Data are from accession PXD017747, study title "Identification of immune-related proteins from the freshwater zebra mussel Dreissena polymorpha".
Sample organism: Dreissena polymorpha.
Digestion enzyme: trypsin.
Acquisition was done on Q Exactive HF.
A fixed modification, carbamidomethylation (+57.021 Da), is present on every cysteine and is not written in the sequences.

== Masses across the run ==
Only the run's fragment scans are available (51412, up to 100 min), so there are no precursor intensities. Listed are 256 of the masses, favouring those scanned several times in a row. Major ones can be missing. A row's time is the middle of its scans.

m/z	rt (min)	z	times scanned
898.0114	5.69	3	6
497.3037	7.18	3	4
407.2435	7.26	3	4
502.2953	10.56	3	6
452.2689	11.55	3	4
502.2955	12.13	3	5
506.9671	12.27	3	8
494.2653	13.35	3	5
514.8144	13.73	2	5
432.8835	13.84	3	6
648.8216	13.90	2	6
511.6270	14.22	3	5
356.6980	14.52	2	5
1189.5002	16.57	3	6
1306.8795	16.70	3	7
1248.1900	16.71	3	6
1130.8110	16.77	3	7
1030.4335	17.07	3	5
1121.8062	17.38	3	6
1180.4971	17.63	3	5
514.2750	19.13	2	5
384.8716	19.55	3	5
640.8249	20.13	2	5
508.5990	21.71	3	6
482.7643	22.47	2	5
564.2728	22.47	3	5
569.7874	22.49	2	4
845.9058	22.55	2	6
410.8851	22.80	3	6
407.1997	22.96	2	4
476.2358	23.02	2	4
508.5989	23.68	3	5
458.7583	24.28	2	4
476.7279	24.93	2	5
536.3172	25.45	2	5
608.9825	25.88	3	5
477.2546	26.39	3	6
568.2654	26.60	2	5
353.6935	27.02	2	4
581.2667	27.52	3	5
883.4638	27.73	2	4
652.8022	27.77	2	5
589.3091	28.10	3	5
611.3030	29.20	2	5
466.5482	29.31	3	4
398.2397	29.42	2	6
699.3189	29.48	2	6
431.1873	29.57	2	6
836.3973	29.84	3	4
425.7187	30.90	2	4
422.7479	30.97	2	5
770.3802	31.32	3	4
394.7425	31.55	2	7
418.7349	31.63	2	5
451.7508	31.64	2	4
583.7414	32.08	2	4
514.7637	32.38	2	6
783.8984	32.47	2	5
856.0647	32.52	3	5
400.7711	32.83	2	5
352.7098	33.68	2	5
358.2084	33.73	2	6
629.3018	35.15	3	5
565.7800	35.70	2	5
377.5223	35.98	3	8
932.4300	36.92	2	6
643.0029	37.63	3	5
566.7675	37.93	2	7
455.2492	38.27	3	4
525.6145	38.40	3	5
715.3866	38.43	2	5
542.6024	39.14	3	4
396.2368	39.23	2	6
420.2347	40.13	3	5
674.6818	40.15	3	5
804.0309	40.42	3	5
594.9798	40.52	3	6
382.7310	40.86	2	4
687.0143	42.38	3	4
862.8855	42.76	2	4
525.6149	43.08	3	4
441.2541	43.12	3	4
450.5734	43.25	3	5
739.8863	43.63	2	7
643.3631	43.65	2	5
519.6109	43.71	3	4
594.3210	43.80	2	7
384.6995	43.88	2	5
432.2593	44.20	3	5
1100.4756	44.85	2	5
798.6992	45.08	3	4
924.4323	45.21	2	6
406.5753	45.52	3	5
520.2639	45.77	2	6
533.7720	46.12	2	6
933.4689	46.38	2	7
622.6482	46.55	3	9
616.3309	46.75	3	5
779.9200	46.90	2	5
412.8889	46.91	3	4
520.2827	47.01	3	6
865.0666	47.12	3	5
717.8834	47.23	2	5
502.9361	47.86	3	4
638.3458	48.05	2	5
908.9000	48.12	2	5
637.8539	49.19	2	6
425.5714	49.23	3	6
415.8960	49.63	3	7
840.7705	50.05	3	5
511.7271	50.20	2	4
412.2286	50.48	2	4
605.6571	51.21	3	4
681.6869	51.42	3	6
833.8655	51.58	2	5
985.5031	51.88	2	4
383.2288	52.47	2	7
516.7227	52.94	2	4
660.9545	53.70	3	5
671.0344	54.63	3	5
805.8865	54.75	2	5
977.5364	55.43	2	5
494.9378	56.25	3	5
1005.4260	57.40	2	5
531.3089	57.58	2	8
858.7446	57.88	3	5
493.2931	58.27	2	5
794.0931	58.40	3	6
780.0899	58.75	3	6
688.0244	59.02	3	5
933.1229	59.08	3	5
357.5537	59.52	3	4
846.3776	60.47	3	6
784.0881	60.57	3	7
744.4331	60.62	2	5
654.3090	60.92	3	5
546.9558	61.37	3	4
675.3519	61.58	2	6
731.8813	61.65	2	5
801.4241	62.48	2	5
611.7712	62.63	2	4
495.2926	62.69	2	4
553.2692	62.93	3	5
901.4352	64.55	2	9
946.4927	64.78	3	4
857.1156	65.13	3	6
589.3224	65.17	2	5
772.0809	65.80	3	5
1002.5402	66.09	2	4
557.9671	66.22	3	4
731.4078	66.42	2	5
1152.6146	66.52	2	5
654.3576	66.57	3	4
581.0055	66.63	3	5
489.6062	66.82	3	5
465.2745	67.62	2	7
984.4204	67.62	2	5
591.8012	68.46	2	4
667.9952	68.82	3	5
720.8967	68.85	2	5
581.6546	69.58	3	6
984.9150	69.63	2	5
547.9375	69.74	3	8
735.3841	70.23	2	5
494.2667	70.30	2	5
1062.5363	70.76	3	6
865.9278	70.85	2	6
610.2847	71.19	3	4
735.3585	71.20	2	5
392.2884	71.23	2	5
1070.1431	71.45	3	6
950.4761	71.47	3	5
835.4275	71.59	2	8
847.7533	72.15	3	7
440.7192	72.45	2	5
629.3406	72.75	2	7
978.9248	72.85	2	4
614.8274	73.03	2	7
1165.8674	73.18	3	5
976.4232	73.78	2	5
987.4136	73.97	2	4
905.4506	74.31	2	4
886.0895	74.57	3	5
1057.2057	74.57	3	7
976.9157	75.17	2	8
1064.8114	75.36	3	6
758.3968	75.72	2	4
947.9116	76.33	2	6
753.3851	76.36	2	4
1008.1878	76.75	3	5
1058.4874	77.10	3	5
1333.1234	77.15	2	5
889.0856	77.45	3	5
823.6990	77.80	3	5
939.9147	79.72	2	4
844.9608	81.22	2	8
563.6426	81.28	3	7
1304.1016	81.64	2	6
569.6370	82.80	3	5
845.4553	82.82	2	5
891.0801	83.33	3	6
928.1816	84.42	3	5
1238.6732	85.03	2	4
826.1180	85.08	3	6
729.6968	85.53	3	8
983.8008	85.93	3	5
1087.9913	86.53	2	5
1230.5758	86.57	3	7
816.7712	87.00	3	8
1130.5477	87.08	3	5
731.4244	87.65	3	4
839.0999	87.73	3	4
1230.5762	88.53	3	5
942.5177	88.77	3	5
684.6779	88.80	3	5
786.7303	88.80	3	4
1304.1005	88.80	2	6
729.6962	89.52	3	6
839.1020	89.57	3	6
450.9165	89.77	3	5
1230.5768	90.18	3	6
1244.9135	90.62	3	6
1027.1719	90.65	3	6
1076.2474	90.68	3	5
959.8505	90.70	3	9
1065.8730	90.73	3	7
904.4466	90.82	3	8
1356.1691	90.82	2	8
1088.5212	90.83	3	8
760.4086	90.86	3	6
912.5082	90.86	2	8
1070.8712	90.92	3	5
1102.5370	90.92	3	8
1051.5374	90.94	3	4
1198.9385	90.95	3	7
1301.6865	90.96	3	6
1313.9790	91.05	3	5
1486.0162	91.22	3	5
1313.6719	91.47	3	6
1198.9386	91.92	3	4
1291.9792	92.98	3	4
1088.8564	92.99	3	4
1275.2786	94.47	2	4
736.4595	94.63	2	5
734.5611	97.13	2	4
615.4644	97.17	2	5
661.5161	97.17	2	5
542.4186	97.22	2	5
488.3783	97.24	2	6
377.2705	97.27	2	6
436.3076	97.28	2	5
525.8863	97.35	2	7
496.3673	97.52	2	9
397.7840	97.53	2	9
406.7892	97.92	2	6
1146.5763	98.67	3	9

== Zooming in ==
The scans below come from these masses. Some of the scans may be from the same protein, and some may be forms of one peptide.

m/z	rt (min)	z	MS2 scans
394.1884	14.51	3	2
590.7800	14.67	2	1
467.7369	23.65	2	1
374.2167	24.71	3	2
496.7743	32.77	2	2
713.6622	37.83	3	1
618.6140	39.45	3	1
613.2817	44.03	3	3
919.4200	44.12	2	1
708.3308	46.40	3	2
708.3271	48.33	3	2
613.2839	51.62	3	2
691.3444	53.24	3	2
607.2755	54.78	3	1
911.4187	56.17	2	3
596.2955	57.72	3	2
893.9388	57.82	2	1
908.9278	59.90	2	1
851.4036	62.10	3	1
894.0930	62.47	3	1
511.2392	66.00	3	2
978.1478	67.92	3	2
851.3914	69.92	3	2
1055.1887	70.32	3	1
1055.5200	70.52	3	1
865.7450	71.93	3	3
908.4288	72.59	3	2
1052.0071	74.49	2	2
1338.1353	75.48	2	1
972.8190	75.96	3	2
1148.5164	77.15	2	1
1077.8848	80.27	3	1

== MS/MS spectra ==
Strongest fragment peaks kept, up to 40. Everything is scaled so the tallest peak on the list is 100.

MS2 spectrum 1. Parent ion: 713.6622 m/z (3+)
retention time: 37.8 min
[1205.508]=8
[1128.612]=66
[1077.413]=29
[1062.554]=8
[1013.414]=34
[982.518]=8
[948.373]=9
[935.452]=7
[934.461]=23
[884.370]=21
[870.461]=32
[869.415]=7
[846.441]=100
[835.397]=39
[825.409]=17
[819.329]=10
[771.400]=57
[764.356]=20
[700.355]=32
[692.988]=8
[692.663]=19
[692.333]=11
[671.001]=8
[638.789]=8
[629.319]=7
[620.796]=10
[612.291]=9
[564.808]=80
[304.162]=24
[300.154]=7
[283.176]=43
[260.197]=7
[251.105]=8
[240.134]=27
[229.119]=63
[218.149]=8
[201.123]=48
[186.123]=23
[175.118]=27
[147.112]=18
Labelled peaks:
175.118: y1
304.162: y2
764.356: y6
771.400: y7-CH4SO
819.329: b6
835.397: y7
870.461: y8-CH4SO
884.370: b7-CH4SO
934.461: y8
948.373: b7
1013.414: b8-CH4SO
1062.554: y9
1077.413: b8
1205.508: b9
Peptide matches: {"ERM[Oxidation]EEQEEKVAAM[Oxidation]LEER": 0.99}
From: Myosin motor domain-containing protein (DPMN_026642, A0A9D4RDQ0)

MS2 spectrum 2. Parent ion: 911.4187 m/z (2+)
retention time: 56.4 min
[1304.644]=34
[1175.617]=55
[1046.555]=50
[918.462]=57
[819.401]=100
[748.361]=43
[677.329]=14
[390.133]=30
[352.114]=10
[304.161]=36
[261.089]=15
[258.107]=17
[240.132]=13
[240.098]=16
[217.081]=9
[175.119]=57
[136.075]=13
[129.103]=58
Labelled peaks:
175.119: y1
240.098: internal-EQ-H2O
258.107: internal-EQ
261.089: b2
304.161: y2
390.133: b3
677.329: y5
748.361: y6
819.401: y7
918.462: y8
1046.555: y9
1175.617: y10
1304.644: y11
Peptide matches: {"MEEQEEKVAAMLEER": 0.99}
From: Myosin motor domain-containing protein (DPMN_026642, A0A9D4RDQ0)

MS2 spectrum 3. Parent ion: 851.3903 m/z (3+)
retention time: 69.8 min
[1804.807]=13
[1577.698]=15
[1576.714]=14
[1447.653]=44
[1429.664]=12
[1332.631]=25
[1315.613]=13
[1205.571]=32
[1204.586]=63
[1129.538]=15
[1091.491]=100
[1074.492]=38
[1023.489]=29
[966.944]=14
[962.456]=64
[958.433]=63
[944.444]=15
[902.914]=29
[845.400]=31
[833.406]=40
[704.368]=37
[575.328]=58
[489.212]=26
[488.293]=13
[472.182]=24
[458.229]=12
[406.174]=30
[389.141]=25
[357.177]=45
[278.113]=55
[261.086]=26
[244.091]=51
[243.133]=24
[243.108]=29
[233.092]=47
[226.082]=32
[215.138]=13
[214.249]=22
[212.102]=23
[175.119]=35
Labelled peaks:
215.138: internal-TI
243.108: internal-NQ
243.133: internal-LE
244.091: internal-QD
261.086: b2-NH3
278.113: b2
357.177: internal-IQD
389.141: b3-NH3
406.174: b3
488.293: y4
489.212: b4-H2O
575.328: y5
704.368: y6
833.406: y7
845.400: y14++
902.914: y15++
944.444: y8-H2O
958.433: y16-NH3++
962.456: y8
966.944: y16++
1023.489: y17++
1091.491: y9
1129.538: y19-NH3++
1204.586: y10
1315.613: y11-NH3
1332.631: y11
1429.664: y12-H2O
1447.653: y12
1576.714: y13
1804.807: y15
Peptide matches: {"YNQTIQDLEDQLEEEESGRQK": 0.90}
From: Myosin motor domain-containing protein (DPMN_026642, A0A9D4RDQ0)

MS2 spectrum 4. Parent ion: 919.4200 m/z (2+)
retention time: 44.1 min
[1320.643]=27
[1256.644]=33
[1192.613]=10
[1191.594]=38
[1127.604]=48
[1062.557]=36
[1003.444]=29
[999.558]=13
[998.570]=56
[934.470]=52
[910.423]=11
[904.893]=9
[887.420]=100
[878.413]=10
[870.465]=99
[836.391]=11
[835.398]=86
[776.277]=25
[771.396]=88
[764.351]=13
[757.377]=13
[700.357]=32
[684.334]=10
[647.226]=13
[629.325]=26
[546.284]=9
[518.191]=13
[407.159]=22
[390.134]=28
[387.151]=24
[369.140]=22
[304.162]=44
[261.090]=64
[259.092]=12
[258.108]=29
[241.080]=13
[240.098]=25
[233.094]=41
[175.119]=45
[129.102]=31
Relative to scan 2, this peptide measures about 16.00 Da heavier. Shared peaks include scan 2's b2, b3, y1 and y2. Moved by the same mass: scan 2's y6 to 764.351, y7 to 835.398, y8 to 934.470, y9 to 1062.557, y10 to 1191.594.
Labelled peaks:
175.119: y1
233.094: a2
240.098: internal-EQ-H2O
241.080: internal-EE-H2O
258.108: internal-EQ
259.092: internal-EE
261.090: b2
304.162: y2
369.140: internal-EEQ-H2O
387.151: internal-EEQ
390.134: b3
518.191: b4
546.284: y4
629.325: y5-CH4SO
647.226: b5
700.357: y6-CH4SO
764.351: y6
771.396: y7-CH4SO
776.277: b6
835.398: y7
870.465: y8-CH4SO
887.420: prec-CH4SO++
910.423: prec-H2O++
934.470: y8
1003.444: b8
1062.557: y9
1127.604: y10-CH4SO
1191.594: y10
1256.644: y11-CH4SO
1320.643: y11
Peptide matches: {"MEEQEEKVAAM[Oxidation]LEER": 0.99}
From: Myosin motor domain-containing protein (DPMN_026642, A0A9D4RDQ0)

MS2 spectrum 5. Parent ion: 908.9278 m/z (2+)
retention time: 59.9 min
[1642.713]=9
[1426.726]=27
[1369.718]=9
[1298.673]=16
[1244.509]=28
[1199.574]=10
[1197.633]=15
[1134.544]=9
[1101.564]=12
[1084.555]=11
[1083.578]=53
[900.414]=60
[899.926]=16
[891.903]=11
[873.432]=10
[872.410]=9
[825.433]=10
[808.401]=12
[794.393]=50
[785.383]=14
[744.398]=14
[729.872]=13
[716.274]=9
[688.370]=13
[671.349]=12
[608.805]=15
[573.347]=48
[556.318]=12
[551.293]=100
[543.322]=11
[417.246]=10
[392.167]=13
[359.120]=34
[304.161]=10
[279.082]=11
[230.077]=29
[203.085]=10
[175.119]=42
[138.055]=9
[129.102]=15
Labelled peaks:
175.119: y1
230.077: b2
304.161: y2
359.120: b3
551.293: y8++
556.318: y4-NH3
573.347: y4
608.805: y9++
671.349: y5-NH3
688.370: y5
716.274: b6
729.872: y11++
785.383: y12-H2O++
794.393: y12++
808.401: y6-NH3
825.433: y6
899.926: prec-H2O++
900.414: prec-NH3++
1083.578: y8-H2O
1084.555: y8-NH3
1199.574: y9-NH3
1244.509: b10
Peptide matches: {"NDELEDYLHDIRER": 0.99}
From: Myosin motor domain-containing protein (DPMN_026642, A0A9D4RDQ0)
Apparently also in the isolation window: M[Oxidation]MLGATNPLESNPGTIR, charge 2, m/z 909.45; its peaks: b2 279.082, b3 392.167, y5 543.322, y7 744.398, y12 1298.673, y14 1426.726

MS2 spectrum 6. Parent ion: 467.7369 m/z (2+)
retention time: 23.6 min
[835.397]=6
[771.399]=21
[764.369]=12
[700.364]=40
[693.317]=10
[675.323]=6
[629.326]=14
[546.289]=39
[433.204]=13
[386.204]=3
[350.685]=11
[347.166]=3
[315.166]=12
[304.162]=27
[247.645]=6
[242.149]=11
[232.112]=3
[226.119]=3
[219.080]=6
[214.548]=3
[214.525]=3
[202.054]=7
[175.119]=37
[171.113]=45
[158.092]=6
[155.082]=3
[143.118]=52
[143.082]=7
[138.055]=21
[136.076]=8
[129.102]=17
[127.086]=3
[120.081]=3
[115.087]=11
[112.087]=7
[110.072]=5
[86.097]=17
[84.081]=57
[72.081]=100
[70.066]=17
Relative to scan 4, the neutral mass is about 903.37 Da lighter. The peaks in common include scan 4's y1, y2, y4, y6 and y7.
Labelled peaks:
72.081: immonium V
86.097: immonium L/I
112.087: immonium R-NH3
115.087: internal-AA-CO
143.082: internal-AA
143.118: a2
158.092: y1-NH3
171.113: b2
175.119: y1
219.080: internal-AM[Oxidation]
242.149: b3
304.162: y2
315.166: y5-CH4SO++
347.166: y5++
433.204: y3
546.289: y4
629.326: y5-CH4SO
693.317: y5
700.364: y6-CH4SO
764.369: y6
771.399: y7-CH4SO
835.397: y7
Peptide matches: {"VAAM[Oxidation]LEER": 0.99}
From: Myosin motor domain-containing protein (DPMN_026642, A0A9D4RDQ0)

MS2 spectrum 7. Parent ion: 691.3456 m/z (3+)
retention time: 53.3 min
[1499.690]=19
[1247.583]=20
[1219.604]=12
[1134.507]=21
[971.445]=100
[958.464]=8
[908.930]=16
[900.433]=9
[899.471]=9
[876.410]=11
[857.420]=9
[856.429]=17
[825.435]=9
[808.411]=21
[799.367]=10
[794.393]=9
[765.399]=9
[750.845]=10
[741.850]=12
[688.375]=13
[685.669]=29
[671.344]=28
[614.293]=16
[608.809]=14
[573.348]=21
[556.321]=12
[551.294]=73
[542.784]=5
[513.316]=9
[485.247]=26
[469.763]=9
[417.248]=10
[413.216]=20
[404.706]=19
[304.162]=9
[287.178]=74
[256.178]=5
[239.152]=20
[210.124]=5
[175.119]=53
Relative to scan 5, this peptide measures about 255.17 Da heavier. Shared peaks include that scan's y1, y2, y4, y5, y6, y8++, y9++ and y12++. Moved by the same mass: that scan's b2 to 485.247 (b4 here), b3 to 614.293 (b5 here), b6 to 971.445 (b8 here), b10 to 1499.690 (b12 here).
Labelled peaks:
175.119: y1
239.152: b2-NH3
256.178: b2
287.178: y4++
304.162: y2
404.706: y6-NH3++
413.216: y6++
469.763: y7++
485.247: b4
542.784: y8-NH3++
551.294: y8++
556.321: y4-NH3
573.348: y4
608.809: y9++
614.293: b5
671.344: y5-NH3
685.669: prec-NH3+++
688.375: y5
794.393: y12++
808.411: y6-NH3
825.435: y6
908.930: y14++
971.445: b8
1134.507: b9
1219.604: a10
1247.583: b10
1499.690: b12
Peptide matches: {"VRNDELEDYLHDIRER": 0.99}
From: Myosin motor domain-containing protein (DPMN_026642, A0A9D4RDQ0)

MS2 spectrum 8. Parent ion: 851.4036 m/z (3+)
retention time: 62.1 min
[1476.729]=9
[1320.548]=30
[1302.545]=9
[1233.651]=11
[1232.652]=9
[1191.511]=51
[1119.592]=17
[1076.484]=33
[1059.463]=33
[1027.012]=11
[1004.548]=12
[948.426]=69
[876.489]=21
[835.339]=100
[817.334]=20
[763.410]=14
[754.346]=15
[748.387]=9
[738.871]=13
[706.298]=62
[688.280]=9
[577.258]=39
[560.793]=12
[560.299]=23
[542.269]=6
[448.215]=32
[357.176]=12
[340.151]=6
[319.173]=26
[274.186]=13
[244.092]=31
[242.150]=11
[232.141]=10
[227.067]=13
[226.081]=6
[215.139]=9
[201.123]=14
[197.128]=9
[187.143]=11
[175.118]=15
Labelled peaks:
175.118: y1
187.143: internal-TI-CO
197.128: internal-TI-H2O
215.139: internal-TI
232.141: y2
242.150: internal-IQ
244.092: internal-QD
319.173: y3
357.176: internal-IQD
448.215: y4
560.299: b9++
577.258: y5
688.280: y6-H2O
706.298: y6
738.871: b12++
763.410: b6
817.334: y7-H2O
835.339: y7
876.489: b7
948.426: y8
1004.548: b8
1059.463: y9-NH3
1076.484: y9
1119.592: b9
1191.511: y10
1232.652: b10
1233.651: b10 iso1
1302.545: y11-H2O
1320.548: y11
1476.729: b12
Peptide matches: {"KKYNQTIQDLEDQLEEEESGR": 0.90}
From: Myosin motor domain-containing protein (DPMN_026642, A0A9D4RDQ0)

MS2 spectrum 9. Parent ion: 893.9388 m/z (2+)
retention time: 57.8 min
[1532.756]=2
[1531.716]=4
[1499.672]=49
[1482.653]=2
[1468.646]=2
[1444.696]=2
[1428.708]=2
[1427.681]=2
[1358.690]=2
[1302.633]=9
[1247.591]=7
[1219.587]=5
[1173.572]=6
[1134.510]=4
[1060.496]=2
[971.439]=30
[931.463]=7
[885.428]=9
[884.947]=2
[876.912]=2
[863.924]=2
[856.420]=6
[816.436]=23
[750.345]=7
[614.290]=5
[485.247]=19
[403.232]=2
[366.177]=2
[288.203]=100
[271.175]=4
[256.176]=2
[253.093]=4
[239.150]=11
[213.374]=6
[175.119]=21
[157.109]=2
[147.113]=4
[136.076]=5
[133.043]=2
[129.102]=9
Compared with scan 7, this peptide measures about 285.15 Da lighter. The peaks in common include that scan's b2, b4, b5, b8, b9, b10, b12 and y1. Moved by the same mass: scan 7's y4 to 288.203 (y2 here), y5 to 403.232 (y3 here).
Labelled peaks:
136.076: immonium Y
157.109: y1-H2O
175.119: y1
239.150: b2-NH3
253.093: internal-HD
256.176: b2
271.175: y2-NH3
288.203: y2
366.177: internal-LHD
403.232: y3
485.247: b4
614.290: b5
750.345: b12++
816.436: y6
856.420: b7
884.947: prec-H2O++
885.428: prec-NH3++
931.463: y7
971.439: b8
1060.496: y8
1134.510: b9
1173.572: y9
1247.591: b10
1302.633: y10
1482.653: b12-NH3
1499.672: b12
1531.716: y12
Peptide matches: {"VRNDELEDYLHDIR": 0.99}
From: Myosin motor domain-containing protein (DPMN_026642, A0A9D4RDQ0)

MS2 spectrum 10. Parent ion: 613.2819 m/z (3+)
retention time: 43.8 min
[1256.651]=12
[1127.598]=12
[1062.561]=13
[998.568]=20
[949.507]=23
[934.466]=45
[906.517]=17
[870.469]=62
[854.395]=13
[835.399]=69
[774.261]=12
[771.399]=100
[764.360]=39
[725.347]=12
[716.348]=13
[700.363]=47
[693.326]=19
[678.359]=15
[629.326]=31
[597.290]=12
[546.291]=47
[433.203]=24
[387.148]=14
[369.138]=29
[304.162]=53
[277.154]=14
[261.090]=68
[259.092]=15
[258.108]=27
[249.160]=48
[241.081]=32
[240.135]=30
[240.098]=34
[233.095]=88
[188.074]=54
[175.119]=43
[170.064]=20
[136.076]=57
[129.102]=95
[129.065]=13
The same neutral mass as scan 4, at another charge and at about the same time. The peaks in common include scan 4's b2, y1, y2, y4, y6, y7, y8 and y9.
Labelled peaks:
175.119: y1
233.095: a2
261.090: b2
304.162: y2
369.138: internal-EEQ-H2O
387.148: internal-EEQ
433.203: y3
546.291: y4
629.326: y5-CH4SO
693.326: y5
700.363: y6-CH4SO
716.348: y12-NH3++
764.360: y6
771.399: y7-CH4SO
835.399: y7
870.469: y8-CH4SO
934.466: y8
998.568: y9-CH4SO
1062.561: y9
1127.598: y10-CH4SO
1256.651: y11-CH4SO
Peptide matches: {"MEEQEEKVAAM[Oxidation]LEER": 0.99}
From: Myosin motor domain-containing protein (DPMN_026642, A0A9D4RDQ0)

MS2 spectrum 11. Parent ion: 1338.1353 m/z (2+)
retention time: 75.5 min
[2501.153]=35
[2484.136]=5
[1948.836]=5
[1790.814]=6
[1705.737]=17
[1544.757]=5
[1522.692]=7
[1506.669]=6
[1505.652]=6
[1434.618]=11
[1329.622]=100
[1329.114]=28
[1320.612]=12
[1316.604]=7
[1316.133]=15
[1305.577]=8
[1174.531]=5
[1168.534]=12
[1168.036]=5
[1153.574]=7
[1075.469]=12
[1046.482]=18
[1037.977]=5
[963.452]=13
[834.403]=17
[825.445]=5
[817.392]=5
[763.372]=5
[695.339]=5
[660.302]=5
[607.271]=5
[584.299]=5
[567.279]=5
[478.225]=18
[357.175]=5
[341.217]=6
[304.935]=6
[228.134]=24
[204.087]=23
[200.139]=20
Labelled peaks:
200.139: a2
228.134: b2
341.217: b3
357.175: internal-LNE
478.225: y4
567.279: b5-NH3
584.299: b5
607.271: y5
695.339: b6-NH3
763.372: y6
817.392: y7-NH3
825.445: b7
834.403: y7
963.452: y8
1037.977: y18-NH3++
1046.482: y18++
1075.469: y9-NH3
1153.574: b10
1168.036: y20++
1168.534: y20++ iso1
1174.531: y10-NH3
1305.577: y11-NH3
1329.114: prec-H2O++
1329.622: prec-NH3++
1434.618: y12-NH3
1505.652: y13-NH3
1522.692: y13
1705.737: y15-NH3
2484.136: b22-NH3
2501.153: b22
Peptide matches: {"NILNEQLQAEAEMVEEARETSDR": 0.99}
From: Myosin motor domain-containing protein (DPMN_026642, A0A9D4RDQ0)

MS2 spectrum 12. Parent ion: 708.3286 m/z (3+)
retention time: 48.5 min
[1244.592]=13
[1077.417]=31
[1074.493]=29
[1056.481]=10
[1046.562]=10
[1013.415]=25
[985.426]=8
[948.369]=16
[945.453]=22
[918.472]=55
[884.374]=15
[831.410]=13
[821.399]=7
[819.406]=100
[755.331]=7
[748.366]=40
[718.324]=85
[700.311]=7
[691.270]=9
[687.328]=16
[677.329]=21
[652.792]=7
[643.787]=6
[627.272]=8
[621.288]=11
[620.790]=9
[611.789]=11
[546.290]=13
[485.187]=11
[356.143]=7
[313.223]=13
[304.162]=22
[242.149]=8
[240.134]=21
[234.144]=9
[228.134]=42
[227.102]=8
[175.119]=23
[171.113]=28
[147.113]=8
Against scan 1, this peptide measures about 16.00 Da lighter. Recurring here: scan 1's b7, b8, y1 and y2. Moved by the same mass: that scan's y6 to 748.366, y7 to 819.406, y8 to 918.472, y9 to 1046.562.
Labelled peaks:
171.113: internal-VA
175.119: y1
242.149: internal-VAA
304.162: y2
546.290: y4
627.272: b5-CH4SO
643.787: b10-H2O++
652.792: b10++
677.329: y5
691.270: b5
748.366: y6
755.331: b6-CH4SO
819.406: y7
884.374: b7-CH4SO
918.472: y8
948.369: b7
1013.415: b8-CH4SO
1046.562: y9
1077.417: b8
Peptide matches: {"ERM[Oxidation]EEQEEKVAAMLEER": 0.99}
From: Myosin motor domain-containing protein (DPMN_026642, A0A9D4RDQ0)

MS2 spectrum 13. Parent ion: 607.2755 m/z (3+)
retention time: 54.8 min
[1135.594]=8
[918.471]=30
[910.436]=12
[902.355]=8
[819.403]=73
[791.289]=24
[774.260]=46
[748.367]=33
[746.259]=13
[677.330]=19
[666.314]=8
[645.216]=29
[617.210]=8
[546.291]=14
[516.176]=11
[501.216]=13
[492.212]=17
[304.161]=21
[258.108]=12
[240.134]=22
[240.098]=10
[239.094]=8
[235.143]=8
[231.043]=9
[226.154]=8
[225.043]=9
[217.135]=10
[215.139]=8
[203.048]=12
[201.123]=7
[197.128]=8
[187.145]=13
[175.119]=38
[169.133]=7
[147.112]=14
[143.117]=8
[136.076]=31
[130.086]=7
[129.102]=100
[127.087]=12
Labelled peaks:
175.119: y1
240.098: internal-EQ-H2O
258.108: internal-EQ
304.161: y2
492.212: b8-H2O++
501.216: b8++
516.176: b4
546.291: y4
645.216: b5
677.330: y5
748.367: y6
774.260: b6
819.403: y7
902.355: b7
918.471: y8
Peptide matches: {"M[Oxidation]E[Dehydrated]EQEEKVAAMLEER": 0.35, "M[Oxidation]EE[Dehydrated]QEEKVAAMLEER": 0.35, "M[Oxidation]EEQE[Dehydrated]EKVAAMLEER": 0.15, "M[Oxidation]EEQEE[Dehydrated]KVAAMLEER": 0.05}
Too few site-determining ions to place the modification firmly.
From: Myosin motor domain-containing protein (DPMN_026642, A0A9D4RDQ0)

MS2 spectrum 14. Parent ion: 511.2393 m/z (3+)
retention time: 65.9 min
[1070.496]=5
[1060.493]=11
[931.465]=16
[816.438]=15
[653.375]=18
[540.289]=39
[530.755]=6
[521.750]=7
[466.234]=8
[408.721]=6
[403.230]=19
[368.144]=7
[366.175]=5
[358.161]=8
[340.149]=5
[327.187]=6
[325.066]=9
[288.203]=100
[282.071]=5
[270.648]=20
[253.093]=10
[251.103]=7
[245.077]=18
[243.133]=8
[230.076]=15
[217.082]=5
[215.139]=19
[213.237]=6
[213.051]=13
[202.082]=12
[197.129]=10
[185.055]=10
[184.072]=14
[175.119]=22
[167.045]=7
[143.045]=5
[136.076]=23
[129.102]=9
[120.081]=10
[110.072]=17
Relative to scan 9, this peptide measures about 255.17 Da lighter. The peaks in common include that scan's y1, y2, y3, y6 and y7. Moved by the same mass: scan 9's b4 to 230.076 (b2 here).
Labelled peaks:
110.072: immonium H
136.076: immonium Y
175.119: y1
202.082: a2
213.051: b2-NH3
215.139: internal-EL-CO
217.082: internal-DE-CO
230.076: b2
243.133: internal-EL
245.077: internal-DE
253.093: internal-HD
270.648: y4++
288.203: y2
327.187: y5++
340.149: internal-DEL-H2O
358.161: internal-DEL
366.175: internal-LHD
403.230: y3
408.721: y6++
466.234: y7++
521.750: y8-H2O++
530.755: y8++
540.289: y4
653.375: y5
816.438: y6
931.465: y7
Peptide matches: {"NDELEDYLHDIR": 0.99}
From: Myosin motor domain-containing protein (DPMN_026642, A0A9D4RDQ0)

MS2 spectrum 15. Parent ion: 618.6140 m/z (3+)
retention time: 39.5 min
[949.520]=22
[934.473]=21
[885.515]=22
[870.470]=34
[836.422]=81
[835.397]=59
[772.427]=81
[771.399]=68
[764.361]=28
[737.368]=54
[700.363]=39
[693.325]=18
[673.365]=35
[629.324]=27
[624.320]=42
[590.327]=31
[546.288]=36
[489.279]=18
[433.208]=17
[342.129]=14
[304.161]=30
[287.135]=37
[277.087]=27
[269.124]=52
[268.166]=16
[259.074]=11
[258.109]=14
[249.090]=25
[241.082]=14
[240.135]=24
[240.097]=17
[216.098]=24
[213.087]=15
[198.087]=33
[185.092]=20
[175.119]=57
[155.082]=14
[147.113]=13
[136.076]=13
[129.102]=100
Against scan 4, the neutral mass is about 15.99 Da heavier. Recurring here: that scan's y1, y2, y4, y6, y7 and y8. Shifted by that mass: scan 4's b2 to 277.087.
Labelled peaks:
175.119: y1
213.087: b2-CH4SO
249.090: a2
259.074: b2-H2O
277.087: b2
287.135: y2-NH3
304.161: y2
342.129: b3-CH4SO
433.208: y3
546.288: y4
629.324: y5-CH4SO
693.325: y5
700.363: y6-CH4SO
764.361: y6
771.399: y7-CH4SO
835.397: y7
870.470: y8-CH4SO
934.473: y8
Peptide matches: {"M[Oxidation]EEQEEKVAAM[Oxidation]LEER": 0.99}
From: Myosin motor domain-containing protein (DPMN_026642, A0A9D4RDQ0)

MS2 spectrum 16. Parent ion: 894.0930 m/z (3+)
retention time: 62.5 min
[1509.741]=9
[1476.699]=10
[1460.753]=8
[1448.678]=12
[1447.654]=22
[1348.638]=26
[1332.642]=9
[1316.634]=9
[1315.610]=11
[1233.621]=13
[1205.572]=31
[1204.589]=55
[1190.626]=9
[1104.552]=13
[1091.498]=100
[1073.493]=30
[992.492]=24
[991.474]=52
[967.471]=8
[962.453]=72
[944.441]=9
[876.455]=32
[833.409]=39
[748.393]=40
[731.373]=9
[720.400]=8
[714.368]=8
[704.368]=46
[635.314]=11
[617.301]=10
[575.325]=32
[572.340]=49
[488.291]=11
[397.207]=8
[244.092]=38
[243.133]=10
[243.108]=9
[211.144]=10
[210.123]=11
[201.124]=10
Relative to scan 3, the neutral mass is about 128.11 Da heavier. Shared peaks include that scan's y5, y6, y7, y8, y9, y10, y11 and y12.
Labelled peaks:
243.108: internal-NQ
243.133: internal-LE
244.092: internal-QD
488.291: y4
575.325: y5
617.301: b10++
635.314: b5
704.368: y6
720.400: a6
731.373: b6-NH3
748.393: b6
833.409: y7
876.455: b7
944.441: y8-H2O
962.453: y8
991.474: b8
1073.493: y9-H2O
1091.498: y9
1104.552: b9
1204.589: y10
1233.621: b10
1315.610: y11-NH3
1332.642: y11
1348.638: b11
1447.654: y12
1476.699: b12
Peptide matches: {"KYNQTIQDLEDQLEEEESGRQK": 0.99}
From: Myosin motor domain-containing protein (DPMN_026642, A0A9D4RDQ0)

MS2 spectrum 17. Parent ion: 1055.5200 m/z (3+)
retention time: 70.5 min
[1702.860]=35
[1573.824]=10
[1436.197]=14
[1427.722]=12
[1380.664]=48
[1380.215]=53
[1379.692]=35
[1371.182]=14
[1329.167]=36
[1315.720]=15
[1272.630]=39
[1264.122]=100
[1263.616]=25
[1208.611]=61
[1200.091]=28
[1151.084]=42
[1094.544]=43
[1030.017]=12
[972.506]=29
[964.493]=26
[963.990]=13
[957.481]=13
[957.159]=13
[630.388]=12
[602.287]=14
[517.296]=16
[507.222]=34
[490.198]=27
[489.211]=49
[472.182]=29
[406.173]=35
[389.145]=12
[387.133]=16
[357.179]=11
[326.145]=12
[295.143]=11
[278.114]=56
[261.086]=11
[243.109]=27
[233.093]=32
Labelled peaks:
243.109: internal-NQ
261.086: b2-NH3
278.114: b2
357.179: internal-IQD
389.145: b3-NH3
406.173: b3
489.211: b4-H2O
490.198: b4-NH3
507.222: b4
517.296: y4
602.287: b5-H2O
630.388: y5
963.990: y16-NH3++
964.493: y16-NH3++ iso1
972.506: y16++
1030.017: y17++
1094.544: y18++
1151.084: y19++
1200.091: y20-NH3++
1208.611: y20++
1263.616: y21-H2O++
1264.122: y21-NH3++
1272.630: y21++
1315.720: y11
1329.167: y22++
1371.182: y23-NH3++
1379.692: y23++
1436.197: b24-NH3++
1573.824: y13
1702.860: y14
Peptide matches: {"YNQTIQDLEDQLEEEESGRQKLQLEK with an M+1 precursor": 0.99}
From: Myosin motor domain-containing protein (DPMN_026642, A0A9D4RDQ0)

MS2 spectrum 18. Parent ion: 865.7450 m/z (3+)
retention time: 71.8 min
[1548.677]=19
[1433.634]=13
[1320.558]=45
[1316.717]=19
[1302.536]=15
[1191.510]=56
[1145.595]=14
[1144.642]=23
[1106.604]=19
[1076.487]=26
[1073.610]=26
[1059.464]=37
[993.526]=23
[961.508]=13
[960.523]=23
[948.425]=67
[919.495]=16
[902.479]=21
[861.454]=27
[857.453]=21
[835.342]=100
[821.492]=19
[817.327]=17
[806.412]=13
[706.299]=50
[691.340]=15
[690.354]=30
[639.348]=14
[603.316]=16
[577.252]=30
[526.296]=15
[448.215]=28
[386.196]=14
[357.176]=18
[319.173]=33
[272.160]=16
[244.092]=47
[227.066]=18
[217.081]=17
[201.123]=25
Compared with scan 8, this peptide measures about 43.02 Da heavier. The peaks in common include scan 8's y4, y5, y6, y7, y8, y9, y10 and y11. Shifted by that mass: that scan's b7 to 919.495.
Labelled peaks:
217.081: internal-ES
244.092: internal-QD
319.173: y3
357.176: internal-IQD
448.215: y4
577.252: y5
706.299: y6
806.412: b6
817.327: y7-H2O
835.342: y7
902.479: b7-NH3
919.495: b7
948.425: y8
1059.464: y9-NH3
1076.487: y9
1191.510: y10
1302.536: y11-H2O
1320.558: y11
1433.634: y12
1548.677: y13
Peptide matches: {"KK[Carbamyl]YNQTIQDLEDQLEEEESGR": 0.55, "K[Carbamyl]KYNQTIQDLEDQLEEEESGR": 0.35}
Too few site-determining ions to place the modification firmly.
From: Myosin motor domain-containing protein (DPMN_026642, A0A9D4RDQ0)

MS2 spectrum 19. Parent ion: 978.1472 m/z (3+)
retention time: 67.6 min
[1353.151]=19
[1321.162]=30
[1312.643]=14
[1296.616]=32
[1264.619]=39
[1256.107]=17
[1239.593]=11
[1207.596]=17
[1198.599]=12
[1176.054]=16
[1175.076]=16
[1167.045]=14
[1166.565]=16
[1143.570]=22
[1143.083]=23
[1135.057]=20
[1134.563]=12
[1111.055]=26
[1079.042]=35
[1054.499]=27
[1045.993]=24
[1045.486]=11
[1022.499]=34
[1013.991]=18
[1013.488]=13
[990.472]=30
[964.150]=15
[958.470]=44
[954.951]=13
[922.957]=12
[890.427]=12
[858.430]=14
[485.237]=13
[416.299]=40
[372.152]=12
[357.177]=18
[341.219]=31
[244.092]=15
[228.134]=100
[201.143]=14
Compared with scan 11, the neutral mass is about 257.16 Da heavier. Shared peaks include scan 11's b2 and b3. Moved by the same mass, divided by the ion's charge: scan 11's y18++ to 1175.076 (y20++ here), y20++ to 1296.616 (y22++ here).
Labelled peaks:
228.134: b2
244.092: internal-NE
341.219: b3
357.177: internal-LNE
372.152: internal-NEQ
416.299: y3
485.237: internal-LNEQ
858.430: y15-CH4SO++
890.427: y15++
922.957: y16-CH4SO++
954.951: y16++
958.470: y17-CH4SO++
990.472: y17++
1022.499: y18-CH4SO++
1045.486: y18-H2O++
1045.993: y18-NH3++
1054.499: y18++
1166.565: y20-NH3++
1175.076: y20++
1207.596: b11-NH3
1239.593: y21++
1264.619: y22-CH4SO++
1296.616: y22++
1321.162: y23-CH4SO++
1353.151: y23++
Peptide matches: {"NILNEQLQAEAEM[Oxidation]VEEARETSDRLK": 0.90}
From: Myosin motor domain-containing protein (DPMN_026642, A0A9D4RDQ0)

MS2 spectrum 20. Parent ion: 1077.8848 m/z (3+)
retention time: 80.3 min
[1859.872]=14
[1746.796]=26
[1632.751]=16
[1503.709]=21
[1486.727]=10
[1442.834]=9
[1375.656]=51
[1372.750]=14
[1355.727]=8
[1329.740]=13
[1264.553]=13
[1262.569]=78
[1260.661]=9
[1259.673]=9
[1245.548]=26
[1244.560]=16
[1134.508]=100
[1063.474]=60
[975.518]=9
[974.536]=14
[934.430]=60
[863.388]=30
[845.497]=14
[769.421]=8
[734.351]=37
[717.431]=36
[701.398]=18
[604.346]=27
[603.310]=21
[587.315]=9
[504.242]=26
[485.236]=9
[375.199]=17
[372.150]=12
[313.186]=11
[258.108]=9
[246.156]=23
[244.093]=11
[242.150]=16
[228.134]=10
Labelled peaks:
228.134: internal-NI
242.150: internal-QI
244.093: internal-NE
246.156: y2
258.108: internal-QE
313.186: internal-AQI
372.150: internal-NEQ
375.199: y3
485.236: internal-LNEQ
504.242: y4
587.315: b5-NH3
603.310: y5
604.346: b5
717.431: b6
734.351: y6
863.388: y7
934.430: y8
974.536: b8
1063.474: y9
1134.508: y10
1244.560: y11-H2O
1245.548: y11-NH3
1259.673: b10
1262.569: y11
1355.727: b11-NH3
1372.750: b11
1375.656: y12
1503.709: y13
1632.751: y14
1746.796: y15
1859.872: y16
Peptide matches: {"KYAQIIQEK[Carbamyl]NILNEQLQAEAEMVEEAR": 0.90}
From: Myosin motor domain-containing protein (DPMN_026642, A0A9D4RDQ0)

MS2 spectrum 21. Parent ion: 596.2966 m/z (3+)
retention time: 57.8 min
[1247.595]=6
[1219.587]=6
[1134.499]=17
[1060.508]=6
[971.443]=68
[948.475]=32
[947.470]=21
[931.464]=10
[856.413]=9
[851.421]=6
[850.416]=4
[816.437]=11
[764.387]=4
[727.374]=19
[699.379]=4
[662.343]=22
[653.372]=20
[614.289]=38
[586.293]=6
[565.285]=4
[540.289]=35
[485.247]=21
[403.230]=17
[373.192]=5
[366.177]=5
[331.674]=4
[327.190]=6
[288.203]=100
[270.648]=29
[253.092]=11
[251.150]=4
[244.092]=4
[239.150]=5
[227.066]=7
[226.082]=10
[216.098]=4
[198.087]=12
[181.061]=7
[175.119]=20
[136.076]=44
Same neutral mass as scan 9, at another charge and at about the same time. The peaks in common include scan 9's b9, b10, y1, y2, y3, y6, y7 and y8.
Labelled peaks:
136.076: immonium Y
175.119: y1
239.150: b2-NH3
251.150: internal-LH
253.092: internal-HD
270.648: y4++
288.203: y2
327.190: y5++
366.177: internal-LHD
403.230: y3
485.247: b4
540.289: y4
586.293: a5
614.289: b5
653.372: y5
699.379: a6
727.374: b6
816.437: y6
856.413: b7
931.464: y7
971.443: b8
1060.508: y8
1134.499: b9
1219.587: a10
1247.595: b10
Peptide matches: {"VRNDELEDYLHDIR": 0.99}
From: Myosin motor domain-containing protein (DPMN_026642, A0A9D4RDQ0)

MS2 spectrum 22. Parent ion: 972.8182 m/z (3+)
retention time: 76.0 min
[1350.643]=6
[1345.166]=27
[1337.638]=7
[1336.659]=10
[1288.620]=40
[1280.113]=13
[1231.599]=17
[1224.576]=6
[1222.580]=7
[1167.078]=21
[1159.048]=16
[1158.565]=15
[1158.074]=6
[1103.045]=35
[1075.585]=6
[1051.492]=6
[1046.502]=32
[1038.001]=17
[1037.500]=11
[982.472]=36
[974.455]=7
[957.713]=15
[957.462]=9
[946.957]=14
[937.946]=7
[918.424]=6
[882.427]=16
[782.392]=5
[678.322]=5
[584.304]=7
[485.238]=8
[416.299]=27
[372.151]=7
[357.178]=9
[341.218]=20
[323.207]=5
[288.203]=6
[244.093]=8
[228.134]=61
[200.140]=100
Against scan 19, the neutral mass is about 15.99 Da lighter. Shared peaks include that scan's b2, b3 and y3. Shifted by that mass, divided by the ion's charge: that scan's y15++ to 882.427, y16++ to 946.957, y17++ to 982.472, y18++ to 1046.502, y20++ to 1167.078.
Labelled peaks:
200.140: a2
228.134: b2
244.093: internal-NE
323.207: b3-H2O
341.218: b3
357.178: internal-LNE
372.151: internal-NEQ
416.299: y3
485.238: internal-LNEQ
584.304: b5
782.392: y13++
882.427: y15++
937.946: y16-H2O++
946.957: y16++
982.472: y17++
1037.500: y18-H2O++
1038.001: y18-NH3++
1046.502: y18++
1075.585: y9
1103.045: y19++
1158.074: y20-H2O++
1158.565: y20-NH3++
1167.078: y20++
1222.580: y21-H2O++
1231.599: y21++
1280.113: y22-NH3++
1288.620: y22++
1336.659: b12-NH3
1345.166: y23++
Peptide matches: {"NILNEQLQAEAEMVEEARETSDRLK": 0.99}
From: Myosin motor domain-containing protein (DPMN_026642, A0A9D4RDQ0)

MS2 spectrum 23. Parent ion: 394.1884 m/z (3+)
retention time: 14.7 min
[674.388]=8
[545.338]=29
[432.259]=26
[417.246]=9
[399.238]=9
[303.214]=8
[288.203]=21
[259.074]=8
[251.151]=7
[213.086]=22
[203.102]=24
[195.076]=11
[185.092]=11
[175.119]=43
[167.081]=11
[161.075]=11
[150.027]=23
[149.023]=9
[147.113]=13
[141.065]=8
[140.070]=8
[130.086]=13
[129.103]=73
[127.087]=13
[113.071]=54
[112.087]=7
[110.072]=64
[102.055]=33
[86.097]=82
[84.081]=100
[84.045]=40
Labelled peaks:
84.045: immonium E-H2O
84.081: immonium K-NH3
86.097: immonium L/I
102.055: immonium E
112.087: immonium R-NH3
129.103: y1-H2O
130.086: y1-NH3
147.113: y1
203.102: a2
213.086: b2-H2O
303.214: y2
399.238: internal-LER
432.259: y3
545.338: y4
674.388: y5
Peptide matches: {"TEM[Oxidation]EELERK": 0.99}
From: Myosin motor domain-containing protein (DPMN_026642, A0A9D4RDQ0)

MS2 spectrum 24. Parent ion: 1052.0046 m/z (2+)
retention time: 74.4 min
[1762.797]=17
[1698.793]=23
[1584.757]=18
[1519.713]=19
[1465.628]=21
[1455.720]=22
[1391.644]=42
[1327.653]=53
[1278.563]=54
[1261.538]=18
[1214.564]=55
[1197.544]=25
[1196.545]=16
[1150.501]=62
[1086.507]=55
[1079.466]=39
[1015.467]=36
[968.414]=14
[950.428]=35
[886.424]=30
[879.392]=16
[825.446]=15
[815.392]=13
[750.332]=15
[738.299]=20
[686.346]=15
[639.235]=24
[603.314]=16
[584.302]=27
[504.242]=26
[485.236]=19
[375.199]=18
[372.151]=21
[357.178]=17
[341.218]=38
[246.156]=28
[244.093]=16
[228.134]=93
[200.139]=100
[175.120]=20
Against scan 11, this peptide measures about 572.26 Da lighter. The peaks in common include that scan's b2, b3, b5 and b7. Moved by the same mass: scan 11's y13 to 950.428 (y8 here).
Labelled peaks:
175.120: y1
200.139: a2
228.134: b2
244.093: internal-NE
246.156: y2
341.218: b3
357.178: internal-LNE
372.151: internal-NEQ
375.199: y3
485.236: internal-LNEQ
504.242: y4
584.302: b5
603.314: y5
686.346: y6-CH4SO
815.392: y7-CH4SO
825.446: b7
879.392: y7
886.424: y8-CH4SO
950.428: y8
1015.467: y9-CH4SO
1079.466: y9
1086.507: y10-CH4SO
1150.501: y10
1214.564: y11-CH4SO
1261.538: y11-NH3
1278.563: y11
1327.653: y12-CH4SO
1391.644: y12
1519.713: y13
1584.757: y14-CH4SO
1698.793: y15-CH4SO
1762.797: y15
Peptide matches: {"NILNEQLQAEAEM[Oxidation]VEEAR": 0.99}
From: Myosin motor domain-containing protein (DPMN_026642, A0A9D4RDQ0)

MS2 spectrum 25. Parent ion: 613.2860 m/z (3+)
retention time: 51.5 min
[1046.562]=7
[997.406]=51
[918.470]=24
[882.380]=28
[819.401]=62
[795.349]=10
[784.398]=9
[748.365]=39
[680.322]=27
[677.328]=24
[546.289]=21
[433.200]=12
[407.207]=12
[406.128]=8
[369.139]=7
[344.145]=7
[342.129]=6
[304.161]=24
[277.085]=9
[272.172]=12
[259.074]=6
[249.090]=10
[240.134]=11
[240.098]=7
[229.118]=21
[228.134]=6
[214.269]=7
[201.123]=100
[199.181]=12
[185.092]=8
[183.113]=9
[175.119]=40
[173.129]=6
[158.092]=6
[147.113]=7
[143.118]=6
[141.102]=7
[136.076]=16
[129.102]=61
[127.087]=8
Same neutral mass as scan 4, at another charge, but 7 min later. A modification may sit on another residue here, which would move the fragments between the two sites. Shared peaks include that scan's y1, y2 and y4.
Labelled peaks:
158.092: y1-NH3
175.119: y1
249.090: a2
259.074: b2-H2O
277.085: b2
304.161: y2
342.129: b3-CH4SO
406.128: b3
433.200: y3
546.289: y4
677.328: y5
748.365: y6
819.401: y7
918.470: y8
1046.562: y9
Peptide matches: {"M[Oxidation]EEQEEKVAAMLEER": 0.90}
From: Myosin motor domain-containing protein (DPMN_026642, A0A9D4RDQ0)

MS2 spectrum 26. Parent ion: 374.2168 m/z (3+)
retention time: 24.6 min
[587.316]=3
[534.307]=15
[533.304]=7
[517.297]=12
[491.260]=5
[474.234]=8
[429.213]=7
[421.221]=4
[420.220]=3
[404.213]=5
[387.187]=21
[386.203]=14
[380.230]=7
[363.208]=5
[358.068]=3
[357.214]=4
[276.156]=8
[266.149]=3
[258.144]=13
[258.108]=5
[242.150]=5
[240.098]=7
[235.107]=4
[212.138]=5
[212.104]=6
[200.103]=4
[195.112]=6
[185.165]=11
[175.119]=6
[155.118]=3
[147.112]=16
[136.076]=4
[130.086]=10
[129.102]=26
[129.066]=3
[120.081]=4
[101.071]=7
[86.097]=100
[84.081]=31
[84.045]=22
Labelled peaks:
84.045: immonium E-H2O
84.081: immonium K-NH3
86.097: immonium L/I
101.071: immonium Q
129.102: y1-H2O
130.086: y1-NH3
136.076: immonium Y
147.112: y1
200.103: internal-AQ
235.107: internal-YA
240.098: internal-QE-H2O
242.150: internal-QI
258.108: internal-QE
258.144: y2-H2O
276.156: y2
386.203: y3-H2O
387.187: y3-NH3
404.213: y3
474.234: b4-NH3
491.260: b4
517.297: y4
587.316: b5-NH3
Peptide matches: {"KYAQIIQEK": 0.99}
From: Myosin motor domain-containing protein (DPMN_026642, A0A9D4RDQ0)

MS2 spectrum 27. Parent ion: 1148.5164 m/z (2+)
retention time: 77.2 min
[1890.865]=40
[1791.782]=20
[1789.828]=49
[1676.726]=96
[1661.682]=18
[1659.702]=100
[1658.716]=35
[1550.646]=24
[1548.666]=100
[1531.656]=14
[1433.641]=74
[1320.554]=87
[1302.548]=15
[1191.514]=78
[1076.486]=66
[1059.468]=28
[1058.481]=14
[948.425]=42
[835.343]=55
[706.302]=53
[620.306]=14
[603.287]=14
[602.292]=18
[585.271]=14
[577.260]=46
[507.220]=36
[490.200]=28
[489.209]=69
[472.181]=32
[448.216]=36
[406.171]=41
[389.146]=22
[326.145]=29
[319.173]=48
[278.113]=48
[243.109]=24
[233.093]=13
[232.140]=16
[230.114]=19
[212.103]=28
Compared with scan 3, the neutral mass is about 256.13 Da lighter. Recurring here: that scan's b2 and b3. Shifted by that mass: that scan's y9 to 835.343 (y7 here), y11 to 1076.486 (y9 here), y12 to 1191.514 (y10 here), y13 to 1320.554 (y11 here), y15 to 1548.666 (y13 here).
Labelled peaks:
212.103: internal-QT-H2O
230.114: internal-QT
232.140: y2
243.109: internal-NQ
278.113: b2
319.173: y3
389.146: b3-NH3
406.171: b3
448.216: y4
489.209: b4-H2O
507.220: b4
577.260: y5
602.292: b5-H2O
620.306: b5
706.302: y6
835.343: y7
948.425: y8
1058.481: y9-H2O
1059.468: y9-NH3
1076.486: y9
1191.514: y10
1302.548: y11-H2O
1320.554: y11
1433.641: y12
1531.656: y13-NH3
1548.666: y13
1658.716: y14-H2O
1659.702: y14-NH3
1676.726: y14
1789.828: y15
1890.865: y16
Peptide matches: {"YNQTIQDLEDQLEEEESGR": 0.99}
From: Myosin motor domain-containing protein (DPMN_026642, A0A9D4RDQ0)

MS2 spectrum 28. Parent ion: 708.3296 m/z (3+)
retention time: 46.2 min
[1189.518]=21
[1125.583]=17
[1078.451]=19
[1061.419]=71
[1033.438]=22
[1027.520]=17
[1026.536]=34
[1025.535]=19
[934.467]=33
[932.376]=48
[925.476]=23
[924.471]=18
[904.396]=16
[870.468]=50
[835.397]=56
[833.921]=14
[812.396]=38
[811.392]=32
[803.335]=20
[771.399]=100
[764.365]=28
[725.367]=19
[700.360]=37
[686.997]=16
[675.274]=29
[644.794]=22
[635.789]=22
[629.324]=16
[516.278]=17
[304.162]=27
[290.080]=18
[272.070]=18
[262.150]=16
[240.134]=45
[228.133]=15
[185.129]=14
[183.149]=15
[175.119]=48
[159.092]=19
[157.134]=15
Compared with scan 1, this peptide measures about 16.00 Da lighter. Recurring here: that scan's y1, y2, y6, y7 and y8. Shifted by that mass: scan 1's b6 to 803.335, b7 to 932.376, b8 to 1061.419, b9 to 1189.518.
Labelled peaks:
175.119: y1
304.162: y2
629.324: y5-CH4SO
635.789: b10-H2O++
644.794: b10++
675.274: b5
686.997: prec-CH4SO+++
700.360: y6-CH4SO
764.365: y6
771.399: y7-CH4SO
803.335: b6
835.397: y7
870.468: y8-CH4SO
932.376: b7
934.467: y8
1061.419: b8
1189.518: b9
Peptide matches: {"ERMEEQEEKVAAM[Oxidation]LEER": 0.99}
From: Myosin motor domain-containing protein (DPMN_026642, A0A9D4RDQ0)

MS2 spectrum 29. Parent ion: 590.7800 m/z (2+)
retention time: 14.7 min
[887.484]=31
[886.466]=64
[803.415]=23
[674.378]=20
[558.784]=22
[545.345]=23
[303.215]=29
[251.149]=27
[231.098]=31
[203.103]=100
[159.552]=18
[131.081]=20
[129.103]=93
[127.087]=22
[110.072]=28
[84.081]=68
Same neutral mass as scan 23, in a different charge state and at about the same time. Recurring here: that scan's y2, y4 and y5.
Labelled peaks:
84.081: immonium K-NH3
129.103: y1-H2O
203.103: a2
231.098: b2
303.215: y2
545.345: y4
558.784: prec-CH4SO++
674.378: y5
803.415: y6
886.466: y7-CH4SO
Peptide matches: {"TEM[Oxidation]EELERK": 0.99}
From: Myosin motor domain-containing protein (DPMN_026642, A0A9D4RDQ0)

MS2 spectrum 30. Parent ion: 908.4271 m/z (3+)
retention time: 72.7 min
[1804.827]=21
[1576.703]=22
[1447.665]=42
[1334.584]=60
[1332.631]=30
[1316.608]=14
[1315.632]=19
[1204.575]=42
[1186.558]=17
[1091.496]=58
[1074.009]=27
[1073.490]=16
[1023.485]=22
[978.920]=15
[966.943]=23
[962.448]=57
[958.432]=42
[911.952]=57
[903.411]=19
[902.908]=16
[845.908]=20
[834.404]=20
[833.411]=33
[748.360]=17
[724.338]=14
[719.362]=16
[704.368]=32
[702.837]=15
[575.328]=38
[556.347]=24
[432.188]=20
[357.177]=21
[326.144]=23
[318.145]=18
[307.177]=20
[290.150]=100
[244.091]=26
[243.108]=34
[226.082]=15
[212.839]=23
Labelled peaks:
243.108: internal-NQ
244.091: internal-QD
307.177: a2
318.145: b2-NH3
357.177: internal-IQD
432.188: b3-NH3
575.328: y5
704.368: y6
724.338: y12++
833.411: y7
902.908: y15++
903.411: y15++ iso1
958.432: y16-NH3++
962.448: y8
966.943: y16++
1023.485: y17++
1073.490: y9-H2O
1074.009: y18++
1091.496: y9
1186.558: y10-H2O
1204.575: y10
1332.631: y11
1447.665: y12
1576.703: y13
1804.827: y15
Peptide matches: {"K[Carbamyl]YNQTIQDLEDQLEEEESGRQK": 0.45, "[Carbamyl]-KYNQTIQDLEDQLEEEESGRQK": 0.45}
Too few site-determining ions to place the modification firmly.
From: Myosin motor domain-containing protein (DPMN_026642, A0A9D4RDQ0)

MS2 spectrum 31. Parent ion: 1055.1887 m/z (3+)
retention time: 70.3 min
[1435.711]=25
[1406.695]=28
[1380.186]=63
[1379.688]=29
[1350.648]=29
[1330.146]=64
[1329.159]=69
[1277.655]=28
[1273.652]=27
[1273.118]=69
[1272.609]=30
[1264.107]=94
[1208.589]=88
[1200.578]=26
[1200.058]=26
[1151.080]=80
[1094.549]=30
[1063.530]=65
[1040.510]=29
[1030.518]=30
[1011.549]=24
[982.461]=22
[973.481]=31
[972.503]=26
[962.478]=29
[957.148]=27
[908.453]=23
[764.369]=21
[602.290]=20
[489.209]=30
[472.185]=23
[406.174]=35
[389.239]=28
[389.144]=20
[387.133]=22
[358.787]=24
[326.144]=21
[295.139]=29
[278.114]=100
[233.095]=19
Compared with scan 3, the neutral mass is about 611.40 Da heavier. Recurring here: scan 3's b2 and b3. Shifted by that mass, divided by the ion's charge: that scan's y14++ to 1151.080 (y19++ here), y15++ to 1208.589 (y20++ here), y17++ to 1329.159 (y22++ here).
Labelled peaks:
278.114: b2
389.144: b3-NH3
389.239: y3
406.174: b3
489.209: b4-H2O
602.290: b5-H2O
972.503: y16++
1094.549: y18++
1151.080: y19++
1208.589: y20++
1264.107: y21-NH3++
1272.609: y21++
1273.118: y21++ iso1
1329.159: y22++
1379.688: y23++
1380.186: y23++ iso1
1435.711: b24-H2O++
Peptide matches: {"YNQTIQDLEDQLEEEESGRQKLQLEK": 0.90}
From: Myosin motor domain-containing protein (DPMN_026642, A0A9D4RDQ0)

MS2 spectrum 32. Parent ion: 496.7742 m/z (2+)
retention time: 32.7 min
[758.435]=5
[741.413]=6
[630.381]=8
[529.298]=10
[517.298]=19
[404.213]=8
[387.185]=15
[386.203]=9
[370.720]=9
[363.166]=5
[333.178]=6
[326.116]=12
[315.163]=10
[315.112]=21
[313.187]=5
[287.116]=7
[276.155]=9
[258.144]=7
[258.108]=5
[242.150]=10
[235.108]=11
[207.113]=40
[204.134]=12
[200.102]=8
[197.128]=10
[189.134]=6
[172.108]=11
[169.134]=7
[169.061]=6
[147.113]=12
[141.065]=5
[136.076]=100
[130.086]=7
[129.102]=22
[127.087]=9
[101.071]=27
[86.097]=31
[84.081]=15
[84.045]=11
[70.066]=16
Against scan 26, the neutral mass is about 128.09 Da lighter. Shared peaks include that scan's y1, y2, y3 and y4. Moved by the same mass: that scan's b4 to 363.166 (b3 here).
Labelled peaks:
84.045: immonium E-H2O
84.081: immonium K-NH3
86.097: immonium L/I
101.071: immonium Q
129.102: y1-H2O
130.086: y1-NH3
136.076: immonium Y
147.113: y1
172.108: internal-AQ-CO
200.102: internal-AQ
207.113: a2
235.108: b2
242.150: internal-QI
258.108: internal-QE
258.144: y2-H2O
276.155: y2
313.187: internal-AQI
363.166: b3
370.720: y6-H2O++
386.203: y3-H2O
387.185: y3-NH3
404.213: y3
517.298: y4
630.381: y5
741.413: y6-NH3
758.435: y6
Peptide matches: {"YAQIIQEK": 0.99}
From: Myosin motor domain-containing protein (DPMN_026642, A0A9D4RDQ0)

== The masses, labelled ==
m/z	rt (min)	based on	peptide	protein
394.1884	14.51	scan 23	TEM[Oxidation]EELERK	Myosin motor domain-containing protein (A0A9D4RDQ0)
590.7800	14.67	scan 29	TEM[Oxidation]EELERK	Myosin motor domain-containing protein (A0A9D4RDQ0)
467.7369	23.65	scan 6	VAAM[Oxidation]LEER	Myosin motor domain-containing protein (A0A9D4RDQ0)
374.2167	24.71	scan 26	KYAQIIQEK	Myosin motor domain-containing protein (A0A9D4RDQ0)
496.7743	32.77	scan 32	YAQIIQEK	Myosin motor domain-containing protein (A0A9D4RDQ0)
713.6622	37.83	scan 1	ERM[Oxidation]EEQEEKVAAM[Oxidation]LEER	Myosin motor domain-containing protein (A0A9D4RDQ0)
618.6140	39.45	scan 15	M[Oxidation]EEQEEKVAAM[Oxidation]LEER	Myosin motor domain-containing protein (A0A9D4RDQ0)
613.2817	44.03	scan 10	MEEQEEKVAAM[Oxidation]LEER	Myosin motor domain-containing protein (A0A9D4RDQ0)
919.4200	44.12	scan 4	MEEQEEKVAAM[Oxidation]LEER	Myosin motor domain-containing protein (A0A9D4RDQ0)
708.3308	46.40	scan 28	ERMEEQEEKVAAM[Oxidation]LEER	Myosin motor domain-containing protein (A0A9D4RDQ0)
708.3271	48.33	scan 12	ERM[Oxidation]EEQEEKVAAMLEER	Myosin motor domain-containing protein (A0A9D4RDQ0)
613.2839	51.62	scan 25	M[Oxidation]EEQEEKVAAMLEER	Myosin motor domain-containing protein (A0A9D4RDQ0)
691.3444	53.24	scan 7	VRNDELEDYLHDIRER	Myosin motor domain-containing protein (A0A9D4RDQ0)
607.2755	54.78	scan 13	M[Oxidation]E[Dehydrated]EQEEKVAAMLEER (site uncertain)	Myosin motor domain-containing protein (A0A9D4RDQ0)
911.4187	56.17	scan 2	MEEQEEKVAAMLEER	Myosin motor domain-containing protein (A0A9D4RDQ0)
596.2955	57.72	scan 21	VRNDELEDYLHDIR	Myosin motor domain-containing protein (A0A9D4RDQ0)
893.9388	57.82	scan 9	VRNDELEDYLHDIR	Myosin motor domain-containing protein (A0A9D4RDQ0)
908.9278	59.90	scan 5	NDELEDYLHDIRER	Myosin motor domain-containing protein (A0A9D4RDQ0)
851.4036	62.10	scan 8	KKYNQTIQDLEDQLEEEESGR	Myosin motor domain-containing protein (A0A9D4RDQ0)
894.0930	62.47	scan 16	KYNQTIQDLEDQLEEEESGRQK	Myosin motor domain-containing protein (A0A9D4RDQ0)
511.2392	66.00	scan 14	NDELEDYLHDIR	Myosin motor domain-containing protein (A0A9D4RDQ0)
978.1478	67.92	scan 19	NILNEQLQAEAEM[Oxidation]VEEARETSDRLK	Myosin motor domain-containing protein (A0A9D4RDQ0)
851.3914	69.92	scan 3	YNQTIQDLEDQLEEEESGRQK	Myosin motor domain-containing protein (A0A9D4RDQ0)
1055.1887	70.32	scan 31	YNQTIQDLEDQLEEEESGRQKLQLEK	Myosin motor domain-containing protein (A0A9D4RDQ0)
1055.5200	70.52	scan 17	YNQTIQDLEDQLEEEESGRQKLQLEK with an M+1 precursor	Myosin motor domain-containing protein (A0A9D4RDQ0)
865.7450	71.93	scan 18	KK[Carbamyl]YNQTIQDLEDQLEEEESGR (site uncertain)	Myosin motor domain-containing protein (A0A9D4RDQ0)
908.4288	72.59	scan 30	K[Carbamyl]YNQTIQDLEDQLEEEESGRQK (site uncertain)	Myosin motor domain-containing protein (A0A9D4RDQ0)
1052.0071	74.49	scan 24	NILNEQLQAEAEM[Oxidation]VEEAR	Myosin motor domain-containing protein (A0A9D4RDQ0)
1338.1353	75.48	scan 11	NILNEQLQAEAEMVEEARETSDR	Myosin motor domain-containing protein (A0A9D4RDQ0)
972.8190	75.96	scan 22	NILNEQLQAEAEMVEEARETSDRLK	Myosin motor domain-containing protein (A0A9D4RDQ0)
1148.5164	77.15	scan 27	YNQTIQDLEDQLEEEESGR	Myosin motor domain-containing protein (A0A9D4RDQ0)
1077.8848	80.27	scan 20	KYAQIIQEK[Carbamyl]NILNEQLQAEAEMVEEAR	Myosin motor domain-containing protein (A0A9D4RDQ0)

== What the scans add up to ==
- Scans 1, 2, 3, 4, 5, 6, 7, 8, 9, 10, 11, 12, 13, 14, 15, 16, 17, 18, 19, 20, 21, 22, 23, 24, 25, 26, 27, 28, 29, 30, 31 and 32: 19 peptides of Myosin motor domain-containing protein (DPMN_026642, A0A9D4RDQ0). These scans cover residues 766-866 of its 1856 residues.